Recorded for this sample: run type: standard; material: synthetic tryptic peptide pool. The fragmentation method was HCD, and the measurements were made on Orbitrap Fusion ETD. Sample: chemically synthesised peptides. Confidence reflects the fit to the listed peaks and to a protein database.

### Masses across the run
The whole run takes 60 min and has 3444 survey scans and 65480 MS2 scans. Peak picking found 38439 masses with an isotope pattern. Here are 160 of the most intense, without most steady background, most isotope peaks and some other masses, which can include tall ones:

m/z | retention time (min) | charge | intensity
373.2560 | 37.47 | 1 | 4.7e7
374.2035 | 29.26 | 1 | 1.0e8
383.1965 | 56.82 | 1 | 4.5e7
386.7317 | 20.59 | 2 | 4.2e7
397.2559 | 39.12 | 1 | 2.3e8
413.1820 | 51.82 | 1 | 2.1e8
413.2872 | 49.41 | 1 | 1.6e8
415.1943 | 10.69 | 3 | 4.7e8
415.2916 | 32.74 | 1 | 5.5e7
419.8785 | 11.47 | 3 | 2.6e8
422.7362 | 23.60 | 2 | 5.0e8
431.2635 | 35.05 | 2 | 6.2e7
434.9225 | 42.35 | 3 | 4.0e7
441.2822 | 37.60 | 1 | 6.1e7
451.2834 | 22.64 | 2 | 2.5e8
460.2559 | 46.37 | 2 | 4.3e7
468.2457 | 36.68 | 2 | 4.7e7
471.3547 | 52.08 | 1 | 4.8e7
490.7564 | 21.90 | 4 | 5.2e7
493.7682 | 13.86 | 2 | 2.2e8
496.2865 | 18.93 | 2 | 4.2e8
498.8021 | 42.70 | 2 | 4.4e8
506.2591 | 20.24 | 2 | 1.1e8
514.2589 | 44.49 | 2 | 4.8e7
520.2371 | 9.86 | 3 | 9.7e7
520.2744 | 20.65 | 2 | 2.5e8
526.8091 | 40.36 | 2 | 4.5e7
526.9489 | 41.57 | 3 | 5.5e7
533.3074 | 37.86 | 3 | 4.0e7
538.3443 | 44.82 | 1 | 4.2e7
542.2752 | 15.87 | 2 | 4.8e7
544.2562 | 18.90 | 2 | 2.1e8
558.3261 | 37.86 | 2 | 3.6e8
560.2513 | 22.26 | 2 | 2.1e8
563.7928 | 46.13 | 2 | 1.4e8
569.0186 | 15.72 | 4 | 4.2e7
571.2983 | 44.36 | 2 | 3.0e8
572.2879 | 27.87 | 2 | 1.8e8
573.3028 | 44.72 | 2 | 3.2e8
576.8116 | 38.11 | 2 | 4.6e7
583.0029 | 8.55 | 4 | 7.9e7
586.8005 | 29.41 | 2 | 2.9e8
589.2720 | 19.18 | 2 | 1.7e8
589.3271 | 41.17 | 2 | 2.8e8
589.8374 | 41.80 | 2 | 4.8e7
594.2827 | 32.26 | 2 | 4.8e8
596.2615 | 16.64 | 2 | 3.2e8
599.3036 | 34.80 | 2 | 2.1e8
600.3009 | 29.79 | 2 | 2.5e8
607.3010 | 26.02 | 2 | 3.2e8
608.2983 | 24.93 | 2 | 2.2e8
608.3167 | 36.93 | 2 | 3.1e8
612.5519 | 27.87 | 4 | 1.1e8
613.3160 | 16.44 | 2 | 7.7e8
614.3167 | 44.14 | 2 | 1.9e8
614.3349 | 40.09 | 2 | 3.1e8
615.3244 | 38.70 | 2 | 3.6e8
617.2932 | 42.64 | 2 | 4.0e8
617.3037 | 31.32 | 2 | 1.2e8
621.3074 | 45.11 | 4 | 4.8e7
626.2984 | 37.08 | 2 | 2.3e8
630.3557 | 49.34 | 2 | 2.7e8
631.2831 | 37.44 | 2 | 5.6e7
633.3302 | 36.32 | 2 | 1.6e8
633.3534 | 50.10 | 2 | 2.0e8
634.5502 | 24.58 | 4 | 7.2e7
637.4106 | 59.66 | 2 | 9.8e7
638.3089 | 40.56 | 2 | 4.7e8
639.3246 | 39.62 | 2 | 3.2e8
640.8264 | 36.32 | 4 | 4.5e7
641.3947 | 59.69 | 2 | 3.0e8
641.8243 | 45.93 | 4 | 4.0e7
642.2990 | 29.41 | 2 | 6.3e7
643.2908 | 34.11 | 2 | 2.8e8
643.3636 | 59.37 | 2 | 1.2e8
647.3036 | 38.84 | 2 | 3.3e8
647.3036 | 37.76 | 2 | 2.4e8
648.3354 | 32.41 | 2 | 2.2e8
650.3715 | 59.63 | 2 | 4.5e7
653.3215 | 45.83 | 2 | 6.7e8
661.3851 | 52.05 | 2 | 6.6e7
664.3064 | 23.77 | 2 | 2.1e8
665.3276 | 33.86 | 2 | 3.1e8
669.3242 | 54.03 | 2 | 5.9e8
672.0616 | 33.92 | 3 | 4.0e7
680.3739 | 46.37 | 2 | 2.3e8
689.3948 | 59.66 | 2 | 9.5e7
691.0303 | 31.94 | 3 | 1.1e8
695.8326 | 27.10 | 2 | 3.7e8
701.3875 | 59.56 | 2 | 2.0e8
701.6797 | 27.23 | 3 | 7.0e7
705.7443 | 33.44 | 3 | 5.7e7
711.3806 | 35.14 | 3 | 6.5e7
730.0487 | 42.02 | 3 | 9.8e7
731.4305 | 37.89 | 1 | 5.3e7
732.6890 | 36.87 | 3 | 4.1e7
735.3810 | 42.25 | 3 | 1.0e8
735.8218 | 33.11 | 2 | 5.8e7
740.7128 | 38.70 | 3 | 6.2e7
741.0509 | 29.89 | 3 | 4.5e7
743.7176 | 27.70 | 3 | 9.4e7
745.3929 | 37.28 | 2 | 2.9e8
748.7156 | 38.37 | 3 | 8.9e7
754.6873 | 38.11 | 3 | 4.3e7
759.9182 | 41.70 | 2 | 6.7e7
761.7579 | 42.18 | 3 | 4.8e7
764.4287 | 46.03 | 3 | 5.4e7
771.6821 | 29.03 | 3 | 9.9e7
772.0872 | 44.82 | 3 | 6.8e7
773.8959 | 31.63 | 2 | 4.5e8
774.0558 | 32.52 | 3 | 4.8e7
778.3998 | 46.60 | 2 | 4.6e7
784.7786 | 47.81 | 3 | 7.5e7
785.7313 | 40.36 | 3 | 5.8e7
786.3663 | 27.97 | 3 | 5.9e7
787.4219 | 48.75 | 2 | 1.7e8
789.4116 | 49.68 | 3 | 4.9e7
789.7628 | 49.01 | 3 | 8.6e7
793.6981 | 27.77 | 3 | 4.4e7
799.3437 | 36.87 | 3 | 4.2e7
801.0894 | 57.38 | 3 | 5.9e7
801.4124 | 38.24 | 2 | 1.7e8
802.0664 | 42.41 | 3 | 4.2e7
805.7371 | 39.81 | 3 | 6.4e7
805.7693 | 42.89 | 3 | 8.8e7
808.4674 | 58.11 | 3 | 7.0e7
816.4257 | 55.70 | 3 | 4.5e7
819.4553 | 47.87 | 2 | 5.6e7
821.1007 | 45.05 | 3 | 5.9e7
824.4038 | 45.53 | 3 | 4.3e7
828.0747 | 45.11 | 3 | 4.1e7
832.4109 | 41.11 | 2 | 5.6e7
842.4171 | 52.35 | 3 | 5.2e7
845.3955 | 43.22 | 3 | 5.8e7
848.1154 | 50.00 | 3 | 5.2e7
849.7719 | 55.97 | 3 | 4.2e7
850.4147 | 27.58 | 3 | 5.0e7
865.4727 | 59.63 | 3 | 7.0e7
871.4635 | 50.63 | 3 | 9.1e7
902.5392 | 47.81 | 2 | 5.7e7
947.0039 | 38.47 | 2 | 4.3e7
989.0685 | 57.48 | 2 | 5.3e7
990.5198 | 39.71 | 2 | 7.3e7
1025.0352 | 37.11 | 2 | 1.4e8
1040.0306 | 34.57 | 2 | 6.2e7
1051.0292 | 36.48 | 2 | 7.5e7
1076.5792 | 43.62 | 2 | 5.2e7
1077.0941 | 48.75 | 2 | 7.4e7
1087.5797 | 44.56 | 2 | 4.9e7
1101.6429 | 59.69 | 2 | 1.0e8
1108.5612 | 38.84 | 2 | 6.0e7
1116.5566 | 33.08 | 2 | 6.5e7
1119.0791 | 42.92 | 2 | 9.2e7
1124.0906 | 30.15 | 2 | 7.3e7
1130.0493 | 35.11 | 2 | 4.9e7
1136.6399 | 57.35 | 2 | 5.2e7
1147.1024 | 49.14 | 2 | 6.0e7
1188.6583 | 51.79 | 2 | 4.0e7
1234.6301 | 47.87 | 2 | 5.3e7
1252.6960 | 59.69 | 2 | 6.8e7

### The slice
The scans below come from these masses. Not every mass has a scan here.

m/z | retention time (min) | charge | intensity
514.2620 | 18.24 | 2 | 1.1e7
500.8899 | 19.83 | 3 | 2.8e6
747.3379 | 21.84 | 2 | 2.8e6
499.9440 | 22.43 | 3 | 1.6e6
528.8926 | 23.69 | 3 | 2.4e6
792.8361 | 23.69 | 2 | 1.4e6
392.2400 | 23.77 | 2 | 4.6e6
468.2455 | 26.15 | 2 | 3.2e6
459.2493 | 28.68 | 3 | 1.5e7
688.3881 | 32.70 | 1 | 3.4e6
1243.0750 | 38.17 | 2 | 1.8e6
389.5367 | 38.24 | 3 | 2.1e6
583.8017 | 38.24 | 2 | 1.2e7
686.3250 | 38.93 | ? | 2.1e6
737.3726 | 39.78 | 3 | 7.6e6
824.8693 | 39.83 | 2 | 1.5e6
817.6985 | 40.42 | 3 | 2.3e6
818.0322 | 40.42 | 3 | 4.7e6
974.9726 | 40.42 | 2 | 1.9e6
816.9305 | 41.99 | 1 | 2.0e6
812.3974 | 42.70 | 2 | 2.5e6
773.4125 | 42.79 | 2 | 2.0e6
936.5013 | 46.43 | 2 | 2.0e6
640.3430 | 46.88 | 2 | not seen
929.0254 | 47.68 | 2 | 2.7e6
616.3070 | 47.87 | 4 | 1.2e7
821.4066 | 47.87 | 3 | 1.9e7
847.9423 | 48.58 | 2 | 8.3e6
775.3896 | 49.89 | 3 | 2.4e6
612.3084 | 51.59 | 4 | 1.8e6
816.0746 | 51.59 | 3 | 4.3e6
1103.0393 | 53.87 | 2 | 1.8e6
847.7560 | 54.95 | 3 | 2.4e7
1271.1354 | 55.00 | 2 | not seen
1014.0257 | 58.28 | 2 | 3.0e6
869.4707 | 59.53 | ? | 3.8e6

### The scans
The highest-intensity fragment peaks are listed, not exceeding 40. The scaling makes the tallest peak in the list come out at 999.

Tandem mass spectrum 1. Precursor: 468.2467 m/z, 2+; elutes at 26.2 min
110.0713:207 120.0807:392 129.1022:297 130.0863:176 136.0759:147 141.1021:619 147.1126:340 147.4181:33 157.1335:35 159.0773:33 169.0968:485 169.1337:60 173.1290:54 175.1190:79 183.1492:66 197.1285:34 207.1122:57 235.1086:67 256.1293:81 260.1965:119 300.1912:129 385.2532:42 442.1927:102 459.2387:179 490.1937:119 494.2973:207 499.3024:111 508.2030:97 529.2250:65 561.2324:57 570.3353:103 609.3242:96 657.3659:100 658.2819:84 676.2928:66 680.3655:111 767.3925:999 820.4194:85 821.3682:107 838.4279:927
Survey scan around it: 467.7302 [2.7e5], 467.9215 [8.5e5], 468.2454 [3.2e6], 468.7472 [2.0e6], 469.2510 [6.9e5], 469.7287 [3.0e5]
Candidate peptides:
1. PASADSFIK 99%
Ions assigned:
147.1126 y1
260.1965 y2
494.2973 y4
609.3242 y5
680.3655 y6
767.3925 y7
838.4279 y8
169.0968 b2
256.1293 b3
442.1927 b5
529.2250 b6
676.2928 b7
129.1022 y1-H2O
130.0863 y1-NH3
820.4194 y8-H2O
658.2819 b7-H2O
141.1021 a2
459.2387 p-H2O^2
159.0773 AS internal
207.1122 SF-CO internal
235.1086 SF internal
120.0807 Imm-F

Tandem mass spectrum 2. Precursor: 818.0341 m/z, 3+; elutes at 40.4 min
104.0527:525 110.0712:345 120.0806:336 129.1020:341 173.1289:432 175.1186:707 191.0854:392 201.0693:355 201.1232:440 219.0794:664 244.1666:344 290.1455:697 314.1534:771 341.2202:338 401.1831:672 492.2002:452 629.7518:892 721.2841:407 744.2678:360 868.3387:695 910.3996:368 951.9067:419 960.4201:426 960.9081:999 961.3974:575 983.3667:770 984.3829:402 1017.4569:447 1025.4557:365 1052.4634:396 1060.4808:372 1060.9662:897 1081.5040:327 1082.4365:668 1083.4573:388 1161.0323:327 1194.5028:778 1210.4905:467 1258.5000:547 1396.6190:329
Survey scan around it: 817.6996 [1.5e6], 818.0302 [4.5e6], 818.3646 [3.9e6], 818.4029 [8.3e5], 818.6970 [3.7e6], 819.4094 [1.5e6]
Candidate peptides:
1. MSLSITNN(deam)GHSVQVDFNDSDDR 45%
2. MSLSITNNGHSVQVDFNDSDDR at M+1 35%
3. MSLSITN(deam)NGHSVQVDFNDSDDR 10%
4. anything else 10%
Ions assigned for the leading candidate:
175.1186 y1
290.1455 y2
492.2002 y4
721.2841 y6
868.3387 y7
983.3667 y8
1082.4365 y9
1210.4905 y10
1396.6190 y12
910.3996 y16^2
960.9081 y17^2
1017.4569 y18^2
1060.9662 y19^2
1161.0323 y21^2
219.0794 b2
951.9067 y17-H2O^2
1052.4634 y19-NH3^2
201.0693 b2-H2O
314.1534 b3-H2O
401.1831 b4-H2O
191.0854 a2
173.1289 SL-CO internal
201.1232 SL internal
104.0527 Imm-M
110.0712 Imm-H
120.0806 Imm-F
961.3974 y17^2 isotope
984.3829 y8 isotope
1083.4573 y9 isotope

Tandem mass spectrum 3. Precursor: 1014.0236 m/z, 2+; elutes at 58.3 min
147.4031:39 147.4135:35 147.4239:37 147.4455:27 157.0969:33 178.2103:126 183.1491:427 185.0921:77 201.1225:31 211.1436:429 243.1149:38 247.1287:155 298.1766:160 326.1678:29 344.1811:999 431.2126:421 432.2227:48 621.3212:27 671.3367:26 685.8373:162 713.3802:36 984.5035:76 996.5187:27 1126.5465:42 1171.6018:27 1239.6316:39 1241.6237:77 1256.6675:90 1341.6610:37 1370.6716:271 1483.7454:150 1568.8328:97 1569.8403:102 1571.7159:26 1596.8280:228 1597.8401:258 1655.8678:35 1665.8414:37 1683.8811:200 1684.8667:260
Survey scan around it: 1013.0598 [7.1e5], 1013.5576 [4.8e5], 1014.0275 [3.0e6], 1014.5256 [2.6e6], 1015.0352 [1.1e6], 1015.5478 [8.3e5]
Candidate peptides:
1. AALSDAELGRWAELLSPLD 99%
Ions assigned:
247.1287 y2
344.1811 y3
431.2126 y4
1256.6675 y11
1569.8403 y14
1684.8667 y15
984.5035 b10
1241.6237 b12
621.3212 b12^2
1370.6716 b13
685.8373 b13^2
1483.7454 b14
1596.8280 b15
1683.8811 b16
326.1678 y3-H2O
1239.6316 y11-NH3
1665.8414 b16-H2O
1568.8328 a15
1655.8678 a16
157.0969 SP-CO internal
183.1491 PL-CO internal
185.0921 SP internal
201.1225 LS internal
211.1436 PL internal
298.1766 LSP internal
432.2227 y4 isotope
1597.8401 b15 isotope

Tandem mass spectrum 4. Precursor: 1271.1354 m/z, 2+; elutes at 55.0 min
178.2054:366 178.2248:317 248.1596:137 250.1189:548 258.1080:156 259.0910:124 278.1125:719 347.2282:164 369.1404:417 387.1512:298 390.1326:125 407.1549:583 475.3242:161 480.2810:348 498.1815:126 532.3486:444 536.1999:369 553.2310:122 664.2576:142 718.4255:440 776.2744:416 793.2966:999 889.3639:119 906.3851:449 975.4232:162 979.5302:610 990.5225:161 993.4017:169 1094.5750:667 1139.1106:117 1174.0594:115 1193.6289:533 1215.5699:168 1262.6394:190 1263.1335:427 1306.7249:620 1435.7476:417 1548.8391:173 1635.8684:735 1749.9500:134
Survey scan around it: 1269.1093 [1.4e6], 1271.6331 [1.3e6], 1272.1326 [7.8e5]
Candidate peptides:
1. NYEEQEISLEIVDNFWGKVTK 99%
Ions assigned:
248.1596 y2
347.2282 y3
475.3242 y4
532.3486 y5
718.4255 y6
979.5302 y8
1094.5750 y9
1193.6289 y10
1306.7249 y11
1435.7476 y12
1548.8391 y13
1635.8684 y14
278.1125 b2
407.1549 b3
536.1999 b4
664.2576 b5
793.2966 b6
906.3851 b7
993.4017 b8
390.1326 b3-NH3
776.2744 b6-NH3
889.3639 b7-NH3
250.1189 a2
258.1080 EQ internal
259.0910 EE internal
369.1404 EEQ-H2O internal
387.1512 EEQ internal

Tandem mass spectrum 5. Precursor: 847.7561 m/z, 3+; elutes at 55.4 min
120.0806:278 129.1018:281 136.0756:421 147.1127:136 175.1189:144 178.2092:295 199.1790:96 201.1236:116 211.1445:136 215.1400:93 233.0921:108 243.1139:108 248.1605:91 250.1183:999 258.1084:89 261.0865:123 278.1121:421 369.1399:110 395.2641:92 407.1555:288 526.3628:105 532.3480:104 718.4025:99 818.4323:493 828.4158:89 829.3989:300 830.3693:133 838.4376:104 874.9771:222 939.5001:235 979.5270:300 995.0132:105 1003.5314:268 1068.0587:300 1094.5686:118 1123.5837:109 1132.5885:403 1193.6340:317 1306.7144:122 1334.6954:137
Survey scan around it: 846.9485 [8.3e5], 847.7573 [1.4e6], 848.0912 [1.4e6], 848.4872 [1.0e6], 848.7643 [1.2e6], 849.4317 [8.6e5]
The same neutral mass as scan 4, in a different charge state and at about the same time. Recurring here: that scan's b2, b3, y2, y5, y8, y9, y10 and y11.
Candidate peptides:
1. NYEEQEISLEIVDNFWGKVTK 99%
Ions assigned:
147.1127 y1
248.1605 y2
532.3480 y5
979.5270 y8
1094.5686 y9
1193.6340 y10
1306.7144 y11
818.4323 y14^2
874.9771 y15^2
939.5001 y16^2
1003.5314 y17^2
1068.0587 y18^2
1132.5885 y19^2
278.1121 b2
407.1555 b3
129.1018 y1-H2O
995.0132 y17-NH3^2
1123.5837 y19-H2O^2
261.0865 b2-NH3
250.1183 a2
201.1236 IS internal
258.1084 EQ internal
120.0806 Imm-F
136.0756 Imm-Y

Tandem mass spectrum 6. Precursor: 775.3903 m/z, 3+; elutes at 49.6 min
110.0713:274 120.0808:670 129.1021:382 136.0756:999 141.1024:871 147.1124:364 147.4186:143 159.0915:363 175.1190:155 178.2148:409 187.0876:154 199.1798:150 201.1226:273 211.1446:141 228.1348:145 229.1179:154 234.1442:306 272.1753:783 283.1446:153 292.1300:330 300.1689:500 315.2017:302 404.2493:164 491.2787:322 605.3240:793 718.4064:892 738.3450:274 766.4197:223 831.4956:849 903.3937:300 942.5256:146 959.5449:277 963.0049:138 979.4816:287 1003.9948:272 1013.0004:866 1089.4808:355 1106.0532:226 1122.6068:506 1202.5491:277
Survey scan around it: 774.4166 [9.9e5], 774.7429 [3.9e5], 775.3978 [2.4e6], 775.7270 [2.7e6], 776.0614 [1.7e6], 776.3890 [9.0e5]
Candidate peptides:
1. IWTEDGHSYIYQLLNSGLSK 99%
Ions assigned:
147.1124 y1
234.1442 y2
404.2493 y4
491.2787 y5
605.3240 y6
718.4064 y7
831.4956 y8
959.5449 y9
1122.6068 y10
1013.0004 y18^2
1106.0532 y19^2
300.1689 b2
1089.4808 b9
1202.5491 b10
129.1021 y1-H2O
942.5256 y9-NH3
1003.9948 y18-H2O^2
738.3450 b12-H2O^2
272.1753 a2
201.1226 LS internal
228.1348 LN internal
292.1300 YQ internal
110.0713 Imm-H
136.0756 Imm-Y
159.0915 Imm-W

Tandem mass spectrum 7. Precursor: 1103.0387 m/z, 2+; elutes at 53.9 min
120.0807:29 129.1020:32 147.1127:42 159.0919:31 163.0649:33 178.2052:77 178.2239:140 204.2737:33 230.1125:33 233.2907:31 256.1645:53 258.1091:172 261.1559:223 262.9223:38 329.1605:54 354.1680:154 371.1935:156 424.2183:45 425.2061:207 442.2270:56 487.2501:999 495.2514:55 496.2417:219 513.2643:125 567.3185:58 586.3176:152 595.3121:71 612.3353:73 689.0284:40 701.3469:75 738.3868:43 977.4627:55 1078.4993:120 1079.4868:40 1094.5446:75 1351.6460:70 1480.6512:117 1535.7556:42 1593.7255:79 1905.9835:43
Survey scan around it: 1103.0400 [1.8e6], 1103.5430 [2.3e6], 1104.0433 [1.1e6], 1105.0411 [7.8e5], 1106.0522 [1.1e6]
Candidate peptides:
1. QELAAVLEC(cam)LTFEDVPENK 99%
Ions assigned:
147.1127 y1
261.1559 y2
487.2501 y4
586.3176 y5
701.3469 y6
977.4627 y8
1078.4993 y9
1351.6460 y11
1480.6512 y12
1593.7255 y13
258.1091 b2
371.1935 b3
442.2270 b4
513.2643 b5
612.3353 b6
129.1020 y1-H2O
354.1680 b3-NH3
424.2183 b4-H2O
425.2061 b4-NH3
495.2514 b5-H2O
496.2417 b5-NH3
595.3121 b6-NH3
230.1125 a2
1094.5446 p-NH3^2
256.1645 LAA internal
120.0807 Imm-F
1079.4868 y9 isotope

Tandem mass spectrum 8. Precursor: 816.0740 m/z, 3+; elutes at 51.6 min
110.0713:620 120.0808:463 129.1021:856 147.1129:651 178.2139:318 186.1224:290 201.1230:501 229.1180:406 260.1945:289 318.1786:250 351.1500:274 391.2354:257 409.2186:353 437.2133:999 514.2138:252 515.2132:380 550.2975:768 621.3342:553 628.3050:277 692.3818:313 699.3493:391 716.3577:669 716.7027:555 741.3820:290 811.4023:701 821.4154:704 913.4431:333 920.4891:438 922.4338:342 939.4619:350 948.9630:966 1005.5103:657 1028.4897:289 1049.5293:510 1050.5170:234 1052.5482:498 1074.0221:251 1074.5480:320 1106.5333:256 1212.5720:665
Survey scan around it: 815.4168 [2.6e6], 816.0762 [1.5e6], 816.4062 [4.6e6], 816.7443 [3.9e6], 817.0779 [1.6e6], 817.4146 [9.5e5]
Candidate peptides:
1. DLAHLAAEVEGKC(cam)LQSGFEMLK 99%
Ions assigned:
147.1129 y1
260.1945 y2
391.2354 y3
811.4023 y7
939.4619 y8
1052.5482 y9
1212.5720 y10
699.3493 y12^2
913.4431 y16^2
948.9630 y17^2
1005.5103 y18^2
1074.0221 y19^2
716.3577 y19^3
229.1180 b2
437.2133 b4
550.2975 b5
621.3342 b6
692.3818 b7
821.4154 b8
920.4891 b9
1049.5293 b10
1106.5333 b11
1028.4897 b19^2
129.1021 y1-H2O
922.4338 y8-NH3
201.1230 a2
409.2186 a4
186.1224 GK internal
110.0713 Imm-H
120.0808 Imm-F
716.7027 y19^3 isotope
1050.5170 b10 isotope

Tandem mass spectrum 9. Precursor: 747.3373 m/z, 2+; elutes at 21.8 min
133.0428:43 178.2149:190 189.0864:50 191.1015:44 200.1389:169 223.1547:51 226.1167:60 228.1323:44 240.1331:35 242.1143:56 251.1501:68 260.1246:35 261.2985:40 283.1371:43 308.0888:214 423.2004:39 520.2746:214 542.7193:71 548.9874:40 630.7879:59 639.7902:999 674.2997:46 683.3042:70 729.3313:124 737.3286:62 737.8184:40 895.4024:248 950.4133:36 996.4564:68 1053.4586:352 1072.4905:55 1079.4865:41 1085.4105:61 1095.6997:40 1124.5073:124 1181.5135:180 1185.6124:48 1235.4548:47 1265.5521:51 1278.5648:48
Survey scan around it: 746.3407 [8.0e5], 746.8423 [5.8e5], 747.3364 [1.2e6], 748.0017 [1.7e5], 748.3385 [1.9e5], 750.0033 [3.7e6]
Candidate peptides:
1. GASPGAGTSAGC(cam)PFEK 99%
Ions assigned:
520.2746 y4
737.3286 y6
895.4024 y8
996.4564 y9
1053.4586 y10
1124.5073 y11
1181.5135 y12
1278.5648 y13
639.7902 y13^2
683.3042 y14^2
630.7879 y13-H2O^2
674.2997 y14-H2O^2
423.2004 b6-H2O
189.0864 TS internal
226.1167 PGA internal
242.1143 SPG internal
260.1246 TSA internal
283.1371 PGAG internal
133.0428 Imm-C(cam)

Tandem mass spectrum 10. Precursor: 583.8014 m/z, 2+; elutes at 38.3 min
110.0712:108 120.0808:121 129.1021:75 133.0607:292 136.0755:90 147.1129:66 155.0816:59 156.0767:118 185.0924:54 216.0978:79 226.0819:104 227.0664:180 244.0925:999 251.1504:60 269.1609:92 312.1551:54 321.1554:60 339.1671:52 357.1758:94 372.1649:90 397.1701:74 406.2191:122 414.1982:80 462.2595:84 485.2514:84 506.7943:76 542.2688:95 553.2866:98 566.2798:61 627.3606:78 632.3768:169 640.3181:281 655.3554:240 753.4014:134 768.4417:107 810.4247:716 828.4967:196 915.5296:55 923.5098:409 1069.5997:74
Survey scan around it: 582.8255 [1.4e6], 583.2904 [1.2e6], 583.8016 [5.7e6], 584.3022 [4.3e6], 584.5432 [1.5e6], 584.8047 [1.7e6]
Candidate peptides:
1. DQLGLSFHLH 99%
Ions assigned:
156.0767 y1
269.1609 y2
406.2191 y3
553.2866 y4
640.3181 y5
753.4014 y6
810.4247 y7
923.5098 y8
462.2595 y8^2
244.0925 b2
357.1758 b3
414.1982 b4
251.1504 y2-H2O
226.0819 b2-H2O
227.0664 b2-NH3
339.1671 b3-H2O
397.1701 b4-NH3
216.0978 a2
372.1649 SFH internal
485.2514 LSFH internal
110.0712 Imm-H
120.0808 Imm-F

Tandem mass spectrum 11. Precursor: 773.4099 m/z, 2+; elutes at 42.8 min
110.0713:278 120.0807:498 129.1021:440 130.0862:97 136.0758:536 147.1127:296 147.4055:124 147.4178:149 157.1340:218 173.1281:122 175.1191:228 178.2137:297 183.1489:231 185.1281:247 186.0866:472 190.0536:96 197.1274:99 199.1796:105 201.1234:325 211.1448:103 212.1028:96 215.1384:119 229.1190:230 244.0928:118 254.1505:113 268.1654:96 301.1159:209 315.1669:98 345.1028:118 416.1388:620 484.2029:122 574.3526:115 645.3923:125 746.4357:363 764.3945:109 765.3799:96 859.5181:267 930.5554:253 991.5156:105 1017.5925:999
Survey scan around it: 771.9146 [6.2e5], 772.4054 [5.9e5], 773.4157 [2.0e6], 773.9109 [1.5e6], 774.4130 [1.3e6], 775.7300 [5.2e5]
Candidate peptides:
1. ANDDISALTASNLLK 99%
Ions assigned:
147.1127 y1
574.3526 y5
645.3923 y6
746.4357 y7
859.5181 y8
930.5554 y9
1017.5925 y10
186.0866 b2
301.1159 b3
416.1388 b4
129.1021 y1-H2O
130.0862 y1-NH3
764.3945 p-H2O^2
157.1340 AL-CO internal
173.1281 IS-CO internal
185.1281 AL internal
197.1274 LT-H2O internal
201.1234 IS internal
215.1384 LT internal
229.1190 DI internal
315.1669 SNL internal
345.1028 NDD internal

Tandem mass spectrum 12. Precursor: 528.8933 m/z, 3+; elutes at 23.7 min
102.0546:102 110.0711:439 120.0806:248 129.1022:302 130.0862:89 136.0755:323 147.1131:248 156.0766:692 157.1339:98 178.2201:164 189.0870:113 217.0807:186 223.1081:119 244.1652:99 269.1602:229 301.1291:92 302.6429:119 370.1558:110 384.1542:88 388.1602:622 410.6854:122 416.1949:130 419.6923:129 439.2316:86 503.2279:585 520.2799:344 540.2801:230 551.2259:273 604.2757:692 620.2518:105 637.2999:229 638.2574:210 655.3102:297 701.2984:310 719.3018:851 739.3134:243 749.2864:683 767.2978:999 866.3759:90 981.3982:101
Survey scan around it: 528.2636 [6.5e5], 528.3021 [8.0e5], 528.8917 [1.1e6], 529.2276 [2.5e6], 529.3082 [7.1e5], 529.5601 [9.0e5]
Candidate peptides:
1. SYHYSEVDTSM(ox)LH 99%
Ions assigned:
156.0766 y1
269.1602 y2
416.1949 y3
503.2279 y4
604.2757 y5
302.6429 y5^2
719.3018 y6
388.1602 b3
551.2259 b4
638.2574 b5
767.2978 b6
384.1542 b6^2
866.3759 b7
981.3982 b8
439.2316 y4-CH4SO
540.2801 y5-CH4SO
655.3102 y6-CH4SO
701.2984 y6-H2O
370.1558 b3-H2O
620.2518 b5-H2O
749.2864 b6-H2O
223.1081 a2
739.3134 a6
189.0870 TS internal
217.0807 SE internal
301.1291 YH internal
102.0546 Imm-E
110.0711 Imm-H
136.0755 Imm-Y

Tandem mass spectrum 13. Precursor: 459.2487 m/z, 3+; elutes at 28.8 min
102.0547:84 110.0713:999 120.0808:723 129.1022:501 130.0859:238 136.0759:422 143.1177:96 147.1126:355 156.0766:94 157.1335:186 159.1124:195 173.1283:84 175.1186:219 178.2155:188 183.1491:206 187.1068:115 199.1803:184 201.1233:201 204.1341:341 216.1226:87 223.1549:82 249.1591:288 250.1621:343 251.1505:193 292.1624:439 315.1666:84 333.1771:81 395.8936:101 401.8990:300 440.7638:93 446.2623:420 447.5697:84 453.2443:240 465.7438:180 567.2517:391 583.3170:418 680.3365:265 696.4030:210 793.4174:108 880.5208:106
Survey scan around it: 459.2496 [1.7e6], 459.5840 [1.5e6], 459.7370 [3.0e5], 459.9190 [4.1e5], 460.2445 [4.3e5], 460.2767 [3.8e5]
Candidate peptides:
1. GDHSVALLHLEGK 99%
Ions assigned:
147.1126 y1
204.1341 y2
333.1771 y3
446.2623 y4
583.3170 y5
292.1624 y5^2
696.4030 y6
880.5208 y8
440.7638 y8^2
401.8990 y11^3
567.2517 b6
680.3365 b7
793.4174 b8
465.7438 b9^2
129.1022 y1-H2O
130.0859 y1-NH3
187.1068 y2-NH3
315.1666 y3-H2O
453.2443 p-H2O^3
223.1549 LH-CO internal
251.1505 LH internal
102.0547 Imm-E
110.0713 Imm-H

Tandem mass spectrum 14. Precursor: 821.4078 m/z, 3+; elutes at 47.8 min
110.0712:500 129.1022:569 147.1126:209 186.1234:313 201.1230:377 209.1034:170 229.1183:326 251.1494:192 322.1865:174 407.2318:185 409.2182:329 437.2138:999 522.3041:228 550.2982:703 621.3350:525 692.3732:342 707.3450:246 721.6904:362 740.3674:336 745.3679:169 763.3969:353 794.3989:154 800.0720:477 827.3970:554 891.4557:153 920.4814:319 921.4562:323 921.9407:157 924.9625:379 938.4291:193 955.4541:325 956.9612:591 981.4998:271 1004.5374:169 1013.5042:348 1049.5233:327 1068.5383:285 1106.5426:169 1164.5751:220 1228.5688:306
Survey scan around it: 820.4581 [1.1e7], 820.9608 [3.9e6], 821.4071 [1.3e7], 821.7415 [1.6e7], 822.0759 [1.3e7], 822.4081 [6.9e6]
Relative to scan 8, this peptide measures about 16.00 Da heavier. Shared peaks include scan 8's b4, b5, b6, b7, b9, b10, b11 and y1. Moved by the same mass: scan 8's y3 to 407.2318, y7 to 827.3970, y8 to 955.4541, y9 to 1068.5383, y10 to 1228.5688.
Candidate peptides:
1. DLAHLAAEVEGKC(cam)LQSGFEM(ox)LK 99%
Ions assigned:
147.1126 y1
407.2318 y3
740.3674 y6
827.3970 y7
955.4541 y8
1068.5383 y9
1228.5688 y10
707.3450 y12^2
956.9612 y17^2
1013.5042 y18^2
721.6904 y19^3
745.3679 y20^3
229.1183 b2
437.2138 b4
550.2982 b5
621.3350 b6
692.3732 b7
920.4814 b9
1049.5233 b10
1106.5426 b11
129.1022 y1-H2O
763.3969 y7-CH4SO
891.4557 y8-CH4SO
938.4291 y8-NH3
1004.5374 y9-CH4SO
1164.5751 y10-CH4SO
924.9625 y17-CH4SO^2
981.4998 y18-CH4SO^2
201.1230 a2
409.2182 a4
522.3041 a5
800.0720 p-CH4SO^3
186.1234 GK internal
209.1034 AH internal
251.1494 HL internal
322.1865 LAH internal
110.0712 Imm-H

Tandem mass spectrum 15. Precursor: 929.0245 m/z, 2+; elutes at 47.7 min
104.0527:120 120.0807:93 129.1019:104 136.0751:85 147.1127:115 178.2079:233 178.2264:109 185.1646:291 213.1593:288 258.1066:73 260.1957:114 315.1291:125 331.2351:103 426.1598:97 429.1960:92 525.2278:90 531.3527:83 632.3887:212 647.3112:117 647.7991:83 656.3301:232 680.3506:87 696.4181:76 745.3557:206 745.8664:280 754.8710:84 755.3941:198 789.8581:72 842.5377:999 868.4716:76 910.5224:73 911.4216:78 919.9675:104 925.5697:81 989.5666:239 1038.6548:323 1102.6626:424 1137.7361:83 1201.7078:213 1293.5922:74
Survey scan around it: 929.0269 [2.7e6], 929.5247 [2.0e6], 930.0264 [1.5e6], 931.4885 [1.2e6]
Candidate peptides:
1. LVEGEQVLM(ox)PITSIALK 99%
Ions assigned:
147.1127 y1
260.1957 y2
331.2351 y3
531.3527 y5
632.3887 y6
842.5377 y8
989.5666 y9
1102.6626 y10
1201.7078 y11
213.1593 b2
656.3301 b6
755.3941 b7
868.4716 b8
129.1019 y1-H2O
925.5697 y9-CH4SO
1038.6548 y10-CH4SO
1137.7361 y11-CH4SO
185.1646 a2
258.1066 EQ internal
315.1291 GEQ internal
104.0527 Imm-M

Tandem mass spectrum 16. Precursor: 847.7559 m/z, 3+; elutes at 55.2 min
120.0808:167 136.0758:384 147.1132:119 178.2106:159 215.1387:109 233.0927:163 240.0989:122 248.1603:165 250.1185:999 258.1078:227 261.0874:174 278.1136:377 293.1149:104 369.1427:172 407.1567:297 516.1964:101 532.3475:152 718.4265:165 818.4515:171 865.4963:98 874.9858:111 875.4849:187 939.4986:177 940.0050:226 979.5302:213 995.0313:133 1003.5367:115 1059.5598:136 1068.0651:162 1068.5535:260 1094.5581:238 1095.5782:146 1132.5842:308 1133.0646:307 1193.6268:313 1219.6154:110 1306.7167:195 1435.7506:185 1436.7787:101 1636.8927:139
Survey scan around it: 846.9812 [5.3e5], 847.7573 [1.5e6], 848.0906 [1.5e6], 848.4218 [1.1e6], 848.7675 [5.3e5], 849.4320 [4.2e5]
Same precursor as scan 5 and at about the same time. The peaks in common include that scan's y10, y11, y14^2, y15^2, y16^2, y17^2, y18^2 and y19^2.
Candidate peptides:
1. NYEEQEISLEIVDNFWGKVTK 99%
Ions assigned:
147.1132 y1
248.1603 y2
532.3475 y5
718.4265 y6
865.4963 y7
979.5302 y8
1094.5581 y9
1193.6268 y10
1306.7167 y11
1435.7506 y12
818.4515 y14^2
874.9858 y15^2
939.4986 y16^2
1003.5367 y17^2
1068.0651 y18^2
1132.5842 y19^2
278.1136 b2
407.1567 b3
995.0313 y17-NH3^2
1059.5598 y18-NH3^2
261.0874 b2-NH3
250.1185 a2
240.0989 EQ-H2O internal
258.1078 EQ internal
293.1149 YE internal
516.1964 EEQE internal
120.0808 Imm-F
136.0758 Imm-Y
875.4849 y15^2 isotope
940.0050 y16^2 isotope
1068.5535 y18^2 isotope
1095.5782 y9 isotope

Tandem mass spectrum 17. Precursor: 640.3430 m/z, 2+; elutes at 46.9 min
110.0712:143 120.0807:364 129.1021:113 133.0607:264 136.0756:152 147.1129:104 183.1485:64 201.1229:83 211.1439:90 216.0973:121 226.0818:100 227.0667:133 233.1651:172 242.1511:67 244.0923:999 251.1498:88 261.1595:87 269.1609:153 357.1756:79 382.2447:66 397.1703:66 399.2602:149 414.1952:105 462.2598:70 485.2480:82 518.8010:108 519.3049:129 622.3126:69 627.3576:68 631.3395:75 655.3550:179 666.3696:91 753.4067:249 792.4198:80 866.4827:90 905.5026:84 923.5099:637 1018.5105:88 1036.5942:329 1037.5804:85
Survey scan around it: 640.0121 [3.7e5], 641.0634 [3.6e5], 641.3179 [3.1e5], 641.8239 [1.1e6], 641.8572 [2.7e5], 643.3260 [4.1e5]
Compared with scan 10, this peptide measures about 113.08 Da heavier. Recurring here: that scan's b2, b3 and b4. Moved by the same mass: scan 10's y1 to 269.1609 (y2 here), y2 to 382.2447 (y3 here), y3 to 519.3049 (y4 here), y4 to 666.3696 (y5 here), y5 to 753.4067 (y6 here).
Candidate peptides:
1. DQLGLSFHLHL 99%
Ions assigned:
269.1609 y2
382.2447 y3
519.3049 y4
666.3696 y5
753.4067 y6
866.4827 y7
923.5099 y8
462.2598 y8^2
1036.5942 y9
518.8010 y9^2
244.0923 b2
357.1756 b3
414.1952 b4
251.1498 y2-H2O
905.5026 y8-H2O
226.0818 b2-H2O
227.0667 b2-NH3
397.1703 b4-NH3
216.0973 a2
631.3395 p-H2O^2
201.1229 LS internal
242.1511 QL internal
485.2480 LSFH internal
110.0712 Imm-H
120.0807 Imm-F
1037.5804 y9 isotope

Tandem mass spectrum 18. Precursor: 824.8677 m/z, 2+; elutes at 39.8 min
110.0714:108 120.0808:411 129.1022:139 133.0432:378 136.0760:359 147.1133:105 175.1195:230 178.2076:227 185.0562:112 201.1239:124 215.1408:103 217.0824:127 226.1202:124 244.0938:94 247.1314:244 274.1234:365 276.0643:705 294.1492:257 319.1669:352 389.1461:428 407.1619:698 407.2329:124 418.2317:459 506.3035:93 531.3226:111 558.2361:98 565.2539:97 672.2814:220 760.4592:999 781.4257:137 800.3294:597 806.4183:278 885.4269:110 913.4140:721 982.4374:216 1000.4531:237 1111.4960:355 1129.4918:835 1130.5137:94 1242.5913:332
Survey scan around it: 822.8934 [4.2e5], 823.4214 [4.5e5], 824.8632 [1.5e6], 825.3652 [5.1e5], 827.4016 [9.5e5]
Candidate peptides:
1. ADFSHNQISEIC(cam)DL 99%
Ions assigned:
247.1314 y2
407.1619 y3
558.2361 b5
672.2814 b6
800.3294 b7
913.4140 b8
1000.4531 b9
1129.4918 b10
565.2539 b10^2
1242.5913 b11
389.1461 y3-H2O
982.4374 b9-H2O
1111.4960 b10-H2O
885.4269 a8
201.1239 IS internal
217.0824 SE internal
274.1234 IC(cam) internal
276.0643 C(cam)D internal
110.0714 Imm-H
120.0808 Imm-F
133.0432 Imm-C(cam)
1130.5137 b10 isotope

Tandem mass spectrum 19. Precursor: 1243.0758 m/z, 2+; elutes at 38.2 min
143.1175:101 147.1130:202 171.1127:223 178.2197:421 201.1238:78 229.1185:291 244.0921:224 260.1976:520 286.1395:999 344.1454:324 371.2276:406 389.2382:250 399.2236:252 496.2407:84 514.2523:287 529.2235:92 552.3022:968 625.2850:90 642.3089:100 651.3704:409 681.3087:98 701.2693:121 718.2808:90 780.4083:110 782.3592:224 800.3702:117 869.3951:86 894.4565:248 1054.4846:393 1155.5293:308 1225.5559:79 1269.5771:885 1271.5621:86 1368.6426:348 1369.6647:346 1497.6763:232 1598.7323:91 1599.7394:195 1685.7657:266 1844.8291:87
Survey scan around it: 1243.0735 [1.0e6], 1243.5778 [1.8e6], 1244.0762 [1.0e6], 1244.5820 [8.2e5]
Candidate peptides:
1. GLDLDQGTSTEVNTC(cam)NEVYELK 99%
Ions assigned:
147.1130 y1
260.1976 y2
389.2382 y3
552.3022 y4
651.3704 y5
780.4083 y6
894.4565 y7
1054.4846 y8
1155.5293 y9
1269.5771 y10
1368.6426 y11
1497.6763 y12
1598.7323 y13
1685.7657 y14
171.1127 b2
286.1395 b3
399.2236 b4
514.2523 b5
642.3089 b6
800.3702 b8
371.2276 y3-H2O
496.2407 b5-H2O
625.2850 b6-NH3
782.3592 b8-H2O
869.3951 b9-H2O
143.1175 a2
201.1238 LD-CO internal
229.1185 LD internal
244.0921 DQ internal
344.1454 DLD internal
1369.6647 y11 isotope

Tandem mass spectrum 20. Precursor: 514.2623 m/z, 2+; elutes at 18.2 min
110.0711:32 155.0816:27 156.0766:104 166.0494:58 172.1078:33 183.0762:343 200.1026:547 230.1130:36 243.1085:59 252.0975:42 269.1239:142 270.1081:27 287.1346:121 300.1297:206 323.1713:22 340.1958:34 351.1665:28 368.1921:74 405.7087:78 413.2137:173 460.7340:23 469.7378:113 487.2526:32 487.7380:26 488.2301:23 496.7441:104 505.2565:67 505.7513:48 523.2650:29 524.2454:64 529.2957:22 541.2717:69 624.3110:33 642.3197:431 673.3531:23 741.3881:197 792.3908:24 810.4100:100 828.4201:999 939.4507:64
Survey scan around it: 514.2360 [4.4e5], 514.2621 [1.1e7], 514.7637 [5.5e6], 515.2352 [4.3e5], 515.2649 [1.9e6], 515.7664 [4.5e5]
Candidate peptides:
1. AQSVTQLGSH 99%
Ions assigned:
156.0766 y1
243.1085 y2
300.1297 y3
413.2137 y4
541.2717 y5
642.3197 y6
741.3881 y7
828.4201 y8
200.1026 b2
287.1346 b3
487.2526 b5
523.2650 y5-H2O
524.2454 y5-NH3
624.3110 y6-H2O
810.4100 y8-H2O
405.7087 y8-H2O^2
939.4507 y9-NH3
469.7378 y9-H2O^2
183.0762 b2-NH3
269.1239 b3-H2O
270.1081 b3-NH3
368.1921 b4-H2O
172.1078 a2
505.2565 p-H2O^2
505.7513 p-NH3^2
230.1130 TQ internal
110.0711 Imm-H

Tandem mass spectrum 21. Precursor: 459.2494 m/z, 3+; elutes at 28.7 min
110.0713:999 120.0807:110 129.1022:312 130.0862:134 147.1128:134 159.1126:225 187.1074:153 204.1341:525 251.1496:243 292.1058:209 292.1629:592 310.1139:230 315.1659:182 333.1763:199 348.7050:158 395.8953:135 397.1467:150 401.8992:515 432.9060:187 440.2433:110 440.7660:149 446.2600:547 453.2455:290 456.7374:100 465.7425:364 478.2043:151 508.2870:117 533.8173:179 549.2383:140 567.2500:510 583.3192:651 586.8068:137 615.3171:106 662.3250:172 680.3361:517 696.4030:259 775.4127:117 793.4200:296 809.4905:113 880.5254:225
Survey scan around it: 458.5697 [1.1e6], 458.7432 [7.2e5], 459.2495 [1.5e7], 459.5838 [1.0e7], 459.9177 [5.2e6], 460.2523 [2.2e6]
Same precursor as scan 13 and at about the same time. The peaks in common include that scan's y3, y4, y5, y5^2, y6, y8, y8^2 and y11^3.
Candidate peptides:
1. GDHSVALLHLEGK 99%
Ions assigned:
147.1128 y1
204.1341 y2
333.1763 y3
446.2600 y4
583.3192 y5
292.1629 y5^2
696.4030 y6
348.7050 y6^2
809.4905 y7
880.5254 y8
440.7660 y8^2
533.8173 y10^2
401.8992 y11^3
440.2433 y12^3
310.1139 b3
397.1467 b4
567.2500 b6
680.3361 b7
793.4200 b8
465.7425 b9^2
586.8068 b11^2
615.3171 b12^2
129.1022 y1-H2O
130.0862 y1-NH3
187.1074 y2-NH3
315.1659 y3-H2O
292.1058 b3-H2O
478.2043 b5-H2O
549.2383 b6-H2O
662.3250 b7-H2O
775.4127 b8-H2O
456.7374 b9-H2O^2
453.2455 p-H2O^3
251.1496 LH internal
110.0713 Imm-H

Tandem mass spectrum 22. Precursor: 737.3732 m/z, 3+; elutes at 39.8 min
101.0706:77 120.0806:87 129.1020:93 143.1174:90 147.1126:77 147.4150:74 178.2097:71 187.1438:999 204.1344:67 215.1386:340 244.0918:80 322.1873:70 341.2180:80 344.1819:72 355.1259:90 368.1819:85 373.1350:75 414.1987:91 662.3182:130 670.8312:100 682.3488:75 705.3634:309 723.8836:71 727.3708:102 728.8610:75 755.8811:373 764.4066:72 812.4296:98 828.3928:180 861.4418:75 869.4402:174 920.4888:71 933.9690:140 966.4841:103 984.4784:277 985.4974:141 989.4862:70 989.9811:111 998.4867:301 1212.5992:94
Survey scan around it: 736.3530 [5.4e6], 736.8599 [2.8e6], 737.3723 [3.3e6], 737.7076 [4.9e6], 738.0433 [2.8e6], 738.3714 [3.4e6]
Candidate peptides:
1. EENLGITIQDIGVGKDFM(ox)SK 90%
Ions assigned:
147.1126 y1
828.3928 y7
984.4784 y9
1212.5992 y11
670.8312 y12^2
727.3708 y13^2
373.1350 b3
129.1020 y1-H2O
920.4888 y9-CH4SO
966.4841 y9-H2O
662.3182 y12-NH3^2
355.1259 b3-H2O
414.1987 ENLG internal
101.0706 Imm-Q
120.0806 Imm-F
985.4974 y9 isotope

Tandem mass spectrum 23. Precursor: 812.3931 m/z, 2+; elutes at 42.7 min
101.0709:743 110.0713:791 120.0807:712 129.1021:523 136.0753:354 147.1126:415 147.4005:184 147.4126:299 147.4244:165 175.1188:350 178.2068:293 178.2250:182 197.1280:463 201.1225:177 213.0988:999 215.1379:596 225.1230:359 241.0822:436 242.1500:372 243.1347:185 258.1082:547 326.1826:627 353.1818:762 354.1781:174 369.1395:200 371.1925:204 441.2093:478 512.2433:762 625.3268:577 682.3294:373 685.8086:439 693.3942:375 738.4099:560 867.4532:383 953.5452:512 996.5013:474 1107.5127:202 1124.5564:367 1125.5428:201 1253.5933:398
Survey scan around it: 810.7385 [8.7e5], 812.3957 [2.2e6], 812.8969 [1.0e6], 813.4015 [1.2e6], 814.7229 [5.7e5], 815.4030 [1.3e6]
Candidate peptides:
1. ELQEQEELLADLHG 90%
Ions assigned:
213.0988 y2
326.1826 y3
441.2093 y4
512.2433 y5
625.3268 y6
738.4099 y7
867.4532 y8
996.5013 y9
1124.5564 y10
1253.5933 y11
243.1347 b2
371.1925 b3
1107.5127 y10-NH3
682.3294 y12-H2O^2
225.1230 b2-H2O
353.1818 b3-H2O
215.1379 a2
242.1500 LQ internal
258.1082 QE internal
101.0709 Imm-Q
110.0713 Imm-H
1125.5428 y10 isotope

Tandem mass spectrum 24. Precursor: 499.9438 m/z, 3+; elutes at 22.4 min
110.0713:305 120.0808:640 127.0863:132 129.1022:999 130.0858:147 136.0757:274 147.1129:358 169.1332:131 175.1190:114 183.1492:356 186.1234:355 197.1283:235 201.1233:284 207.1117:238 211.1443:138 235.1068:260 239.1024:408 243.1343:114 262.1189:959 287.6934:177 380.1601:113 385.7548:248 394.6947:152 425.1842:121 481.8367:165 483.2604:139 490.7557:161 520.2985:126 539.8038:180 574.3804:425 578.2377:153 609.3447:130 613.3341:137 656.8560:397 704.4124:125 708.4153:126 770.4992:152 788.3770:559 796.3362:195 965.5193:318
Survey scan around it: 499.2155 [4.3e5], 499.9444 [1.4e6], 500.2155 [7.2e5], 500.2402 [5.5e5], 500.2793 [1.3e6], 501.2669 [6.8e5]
Candidate peptides:
1. GKSFLSSSALHVHK 99%
Ions assigned:
147.1129 y1
520.2985 y4
704.4124 y6
965.5193 y9
483.2604 y9^2
539.8038 y10^2
613.3341 y11^2
656.8560 y12^2
186.1234 b2
129.1022 y1-H2O
130.0858 y1-NH3
110.0713 Imm-H
120.0808 Imm-F

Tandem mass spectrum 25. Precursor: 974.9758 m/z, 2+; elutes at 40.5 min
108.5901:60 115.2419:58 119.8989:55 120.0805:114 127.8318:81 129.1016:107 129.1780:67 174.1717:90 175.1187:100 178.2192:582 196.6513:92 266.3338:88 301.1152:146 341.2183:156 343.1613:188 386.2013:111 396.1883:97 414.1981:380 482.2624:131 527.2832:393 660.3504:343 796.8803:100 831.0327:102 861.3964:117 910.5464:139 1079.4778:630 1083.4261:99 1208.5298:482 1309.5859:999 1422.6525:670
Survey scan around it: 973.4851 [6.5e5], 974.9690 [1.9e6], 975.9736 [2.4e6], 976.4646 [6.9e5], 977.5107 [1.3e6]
Candidate peptides:
1. GGLDAIITEGGENFSQGQR 90%
Ions assigned:
175.1187 y1
1079.4778 y10
1208.5298 y11
1309.5859 y12
1422.6525 y13
861.3964 y16^2
343.1613 b4
414.1981 b5
527.2832 b6
396.1883 b5-H2O
386.2013 a5
301.1152 GEN internal
120.0805 Imm-F

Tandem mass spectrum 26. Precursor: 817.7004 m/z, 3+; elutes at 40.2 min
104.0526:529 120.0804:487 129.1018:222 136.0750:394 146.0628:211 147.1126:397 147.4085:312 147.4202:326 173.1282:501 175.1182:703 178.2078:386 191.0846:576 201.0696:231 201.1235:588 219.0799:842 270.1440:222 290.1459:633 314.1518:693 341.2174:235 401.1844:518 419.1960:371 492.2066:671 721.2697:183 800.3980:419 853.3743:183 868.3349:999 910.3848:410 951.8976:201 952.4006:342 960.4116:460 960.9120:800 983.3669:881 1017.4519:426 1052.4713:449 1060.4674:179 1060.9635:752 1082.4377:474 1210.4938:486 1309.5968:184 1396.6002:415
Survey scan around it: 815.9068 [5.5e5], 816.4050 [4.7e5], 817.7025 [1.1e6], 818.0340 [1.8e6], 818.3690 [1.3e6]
Candidate peptides:
1. MSLSITNNGHSVQVDFNDSDDR 99%
Ions assigned:
175.1182 y1
290.1459 y2
492.2066 y4
721.2697 y6
868.3349 y7
983.3669 y8
1082.4377 y9
1210.4938 y10
1396.6002 y12
960.4116 y17^2
1060.4674 y19^2
219.0799 b2
419.1960 b4
951.8976 y17-NH3^2
201.0696 b2-H2O
314.1518 b3-H2O
401.1844 b4-H2O
191.0846 a2
173.1282 SL-CO internal
201.1235 SL internal
104.0526 Imm-M
120.0804 Imm-F
952.4006 y17-NH3^2 isotope
960.9120 y17^2 isotope

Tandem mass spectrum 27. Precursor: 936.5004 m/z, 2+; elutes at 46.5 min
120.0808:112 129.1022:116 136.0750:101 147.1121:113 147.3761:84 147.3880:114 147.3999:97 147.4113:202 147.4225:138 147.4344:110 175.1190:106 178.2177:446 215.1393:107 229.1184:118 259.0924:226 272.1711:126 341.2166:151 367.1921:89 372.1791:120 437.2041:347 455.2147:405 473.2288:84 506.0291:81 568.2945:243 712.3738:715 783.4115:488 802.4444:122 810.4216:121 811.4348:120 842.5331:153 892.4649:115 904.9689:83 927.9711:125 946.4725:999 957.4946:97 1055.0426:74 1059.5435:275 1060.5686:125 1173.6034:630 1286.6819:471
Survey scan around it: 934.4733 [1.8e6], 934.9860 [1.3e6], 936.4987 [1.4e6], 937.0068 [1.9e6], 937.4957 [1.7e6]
Candidate peptides:
1. EELTILNIYAPNTGAPR 99%
Ions assigned:
175.1190 y1
272.1711 y2
712.3738 y7
783.4115 y8
946.4725 y9
1173.6034 y11
1286.6819 y12
259.0924 b2
372.1791 b3
473.2288 b4
455.2147 b4-H2O
568.2945 b5-H2O
215.1393 LT internal
341.2166 ILN internal
136.0750 Imm-Y

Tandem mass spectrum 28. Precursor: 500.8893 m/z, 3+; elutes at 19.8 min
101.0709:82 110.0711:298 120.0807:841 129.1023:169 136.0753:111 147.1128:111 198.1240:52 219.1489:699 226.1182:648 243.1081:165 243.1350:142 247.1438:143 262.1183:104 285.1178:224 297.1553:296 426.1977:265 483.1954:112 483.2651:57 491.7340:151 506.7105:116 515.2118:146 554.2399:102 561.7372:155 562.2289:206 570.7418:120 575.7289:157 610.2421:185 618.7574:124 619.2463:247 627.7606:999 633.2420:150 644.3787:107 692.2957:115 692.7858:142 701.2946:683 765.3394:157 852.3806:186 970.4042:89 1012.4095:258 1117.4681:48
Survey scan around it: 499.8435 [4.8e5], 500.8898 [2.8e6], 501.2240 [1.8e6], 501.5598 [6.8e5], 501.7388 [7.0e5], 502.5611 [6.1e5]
Candidate peptides:
1. VFNQC(cam)SHLTEHE 99%
Ions assigned:
285.1178 y2
515.2118 y4
765.3394 y6
852.3806 y7
1012.4095 y8
506.7105 y8^2
570.7418 y9^2
627.7606 y10^2
701.2946 y11^2
247.1438 b2
561.7372 y9-H2O^2
562.2289 y9-NH3^2
618.7574 y10-H2O^2
619.2463 y10-NH3^2
692.2957 y11-H2O^2
692.7858 y11-NH3^2
219.1489 a2
243.1081 NQ internal
262.1183 FN internal
101.0709 Imm-Q
110.0711 Imm-H
120.0807 Imm-F

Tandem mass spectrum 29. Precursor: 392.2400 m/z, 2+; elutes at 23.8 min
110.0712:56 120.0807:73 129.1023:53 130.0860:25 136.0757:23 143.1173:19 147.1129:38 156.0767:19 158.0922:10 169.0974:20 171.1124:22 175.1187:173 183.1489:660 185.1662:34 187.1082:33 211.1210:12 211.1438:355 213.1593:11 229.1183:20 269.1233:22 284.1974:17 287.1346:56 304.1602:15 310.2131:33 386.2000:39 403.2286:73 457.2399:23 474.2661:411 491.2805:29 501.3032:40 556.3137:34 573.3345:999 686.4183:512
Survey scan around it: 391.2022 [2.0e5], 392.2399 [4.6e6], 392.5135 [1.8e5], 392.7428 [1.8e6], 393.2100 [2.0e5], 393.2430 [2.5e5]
Candidate peptides:
1. PLVAVER 99%
Ions assigned:
175.1187 y1
304.1602 y2
403.2286 y3
474.2661 y4
573.3345 y5
686.4183 y6
211.1438 b2
310.2131 b3
158.0922 y1-NH3
287.1346 y2-NH3
386.2000 y3-NH3
457.2399 y4-NH3
556.3137 y5-NH3
183.1489 a2
143.1173 VA-CO internal
171.1124 VA internal
185.1662 LV-CO internal
213.1593 LV internal
229.1183 VE internal
284.1974 LVA internal

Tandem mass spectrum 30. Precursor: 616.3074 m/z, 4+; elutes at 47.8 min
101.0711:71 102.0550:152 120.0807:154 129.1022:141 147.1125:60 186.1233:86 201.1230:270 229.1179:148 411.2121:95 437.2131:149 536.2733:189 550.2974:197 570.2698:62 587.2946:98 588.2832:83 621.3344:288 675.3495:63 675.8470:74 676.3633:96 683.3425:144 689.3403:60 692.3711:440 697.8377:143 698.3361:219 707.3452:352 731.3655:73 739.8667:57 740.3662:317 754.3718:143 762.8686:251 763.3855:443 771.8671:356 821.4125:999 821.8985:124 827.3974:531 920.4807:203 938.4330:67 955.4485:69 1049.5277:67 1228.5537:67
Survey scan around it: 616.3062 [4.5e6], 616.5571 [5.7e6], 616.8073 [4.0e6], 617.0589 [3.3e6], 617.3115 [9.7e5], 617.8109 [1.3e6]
Same neutral mass as scan 14, in a different charge state and at about the same time. Recurring here: scan 14's b7, b9, b10, y1, y6, y7, y8 and y12^2.
Candidate peptides:
1. DLAHLAAEVEGKC(cam)LQSGFEM(ox)LK 99%
Ions assigned:
147.1125 y1
536.2733 y4
683.3425 y5
740.3662 y6
827.3974 y7
955.4485 y8
707.3452 y12^2
771.8671 y13^2
229.1179 b2
437.2131 b4
550.2974 b5
621.3344 b6
692.3711 b7
821.4125 b8
411.2121 b8^2
920.4807 b9
1049.5277 b10
697.8377 b13^2
129.1022 y1-H2O
676.3633 y6-CH4SO
938.4330 y8-NH3
675.3495 y12-CH4SO^2
698.3361 y12-H2O^2
739.8667 y13-CH4SO^2
762.8686 y13-H2O^2
201.1230 a2
186.1233 GK internal
101.0711 Imm-Q
102.0550 Imm-E
120.0807 Imm-F
675.8470 y12-CH4SO^2 isotope

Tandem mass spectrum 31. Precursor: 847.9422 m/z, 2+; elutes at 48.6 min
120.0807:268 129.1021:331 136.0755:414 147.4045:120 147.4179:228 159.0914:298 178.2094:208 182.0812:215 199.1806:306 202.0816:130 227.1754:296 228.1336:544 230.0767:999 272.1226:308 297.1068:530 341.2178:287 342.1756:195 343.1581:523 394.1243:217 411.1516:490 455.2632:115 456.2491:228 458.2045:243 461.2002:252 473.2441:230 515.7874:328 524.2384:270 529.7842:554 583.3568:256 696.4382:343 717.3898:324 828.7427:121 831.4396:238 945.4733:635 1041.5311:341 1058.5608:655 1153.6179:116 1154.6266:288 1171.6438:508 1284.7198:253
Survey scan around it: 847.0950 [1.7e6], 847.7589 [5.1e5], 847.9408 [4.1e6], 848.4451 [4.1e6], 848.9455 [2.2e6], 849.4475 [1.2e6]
Candidate peptides:
1. STTWKLNNLLLNDY 99%
Ions assigned:
182.0812 y1
297.1068 y2
411.1516 y3
524.2384 y4
717.3898 b6
831.4396 b7
945.4733 b8
473.2441 b8^2
1058.5608 b9
529.7842 b9^2
1171.6438 b10
1284.7198 b11
394.1243 y3-NH3
272.1226 b3-H2O
458.2045 b4-H2O
1041.5311 b9-NH3
1153.6179 b10-H2O
1154.6266 b10-NH3
199.1806 LL-CO internal
202.0816 ND-CO internal
227.1754 LL internal
228.1336 LN internal
230.0767 ND internal
341.2178 NLL internal
342.1756 LNN internal
343.1581 LND internal
455.2632 LNNL internal
456.2491 LLND internal
136.0755 Imm-Y
159.0914 Imm-W

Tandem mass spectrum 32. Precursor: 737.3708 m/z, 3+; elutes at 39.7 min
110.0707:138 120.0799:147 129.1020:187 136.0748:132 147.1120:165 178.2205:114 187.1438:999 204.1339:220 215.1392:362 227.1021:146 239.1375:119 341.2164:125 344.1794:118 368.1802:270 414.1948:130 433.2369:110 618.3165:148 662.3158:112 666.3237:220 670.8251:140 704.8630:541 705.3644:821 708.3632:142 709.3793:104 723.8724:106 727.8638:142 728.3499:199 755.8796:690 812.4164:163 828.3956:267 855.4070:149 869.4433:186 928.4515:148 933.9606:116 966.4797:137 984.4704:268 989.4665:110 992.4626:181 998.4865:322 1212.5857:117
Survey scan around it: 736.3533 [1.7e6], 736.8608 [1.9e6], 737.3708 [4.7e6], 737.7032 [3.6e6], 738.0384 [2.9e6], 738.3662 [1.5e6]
Same precursor as scan 22 and at about the same time. Shared peaks include that scan's y1, y7, y9, y11 and y12^2.
Candidate peptides:
1. EENLGITIQDIGVGKDFM(ox)SK 90%
Ions assigned:
147.1120 y1
828.3956 y7
984.4704 y9
1212.5857 y11
670.8251 y12^2
129.1020 y1-H2O
966.4797 y9-H2O
662.3158 y12-NH3^2
120.0799 Imm-F

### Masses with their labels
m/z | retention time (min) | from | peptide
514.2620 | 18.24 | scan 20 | AQSVTQLGSH
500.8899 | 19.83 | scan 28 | VFNQC(cam)SHLTEHE
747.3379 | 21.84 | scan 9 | GASPGAGTSAGC(cam)PFEK
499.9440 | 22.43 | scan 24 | GKSFLSSSALHVHK
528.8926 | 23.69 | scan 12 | SYHYSEVDTSM(ox)LH
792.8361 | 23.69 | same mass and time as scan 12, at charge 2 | SYHYSEVDTSM(ox)LH
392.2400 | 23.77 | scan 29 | PLVAVER
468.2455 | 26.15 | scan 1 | PASADSFIK
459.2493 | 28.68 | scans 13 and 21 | GDHSVALLHLEGK
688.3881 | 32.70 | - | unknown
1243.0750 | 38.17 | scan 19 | GLDLDQGTSTEVNTC(cam)NEVYELK
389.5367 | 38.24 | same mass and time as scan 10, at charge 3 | DQLGLSFHLH
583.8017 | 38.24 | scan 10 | DQLGLSFHLH
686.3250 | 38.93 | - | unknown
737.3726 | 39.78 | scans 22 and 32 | EENLGITIQDIGVGKDFM(ox)SK
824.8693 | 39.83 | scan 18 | ADFSHNQISEIC(cam)DL
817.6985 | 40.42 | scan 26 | MSLSITNNGHSVQVDFNDSDDR
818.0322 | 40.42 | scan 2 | MSLSITNN(deam)GHSVQVDFNDSDDR (modification uncertain)
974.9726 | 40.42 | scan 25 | GGLDAIITEGGENFSQGQR
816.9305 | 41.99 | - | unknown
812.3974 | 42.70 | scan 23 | ELQEQEELLADLHG
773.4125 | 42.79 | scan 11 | ANDDISALTASNLLK
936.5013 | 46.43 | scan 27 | EELTILNIYAPNTGAPR
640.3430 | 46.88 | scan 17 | DQLGLSFHLHL
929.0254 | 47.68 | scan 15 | LVEGEQVLM(ox)PITSIALK
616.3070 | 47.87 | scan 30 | DLAHLAAEVEGKC(cam)LQSGFEM(ox)LK
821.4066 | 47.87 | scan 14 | DLAHLAAEVEGKC(cam)LQSGFEM(ox)LK
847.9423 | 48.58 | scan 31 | STTWKLNNLLLNDY
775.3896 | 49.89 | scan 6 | IWTEDGHSYIYQLLNSGLSK
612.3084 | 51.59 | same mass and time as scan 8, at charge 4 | DLAHLAAEVEGKC(cam)LQSGFEMLK
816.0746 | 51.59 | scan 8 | DLAHLAAEVEGKC(cam)LQSGFEMLK
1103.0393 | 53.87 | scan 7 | QELAAVLEC(cam)LTFEDVPENK
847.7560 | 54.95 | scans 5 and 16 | NYEEQEISLEIVDNFWGKVTK
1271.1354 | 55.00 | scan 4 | NYEEQEISLEIVDNFWGKVTK
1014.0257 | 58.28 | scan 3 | AALSDAELGRWAELLSPLD
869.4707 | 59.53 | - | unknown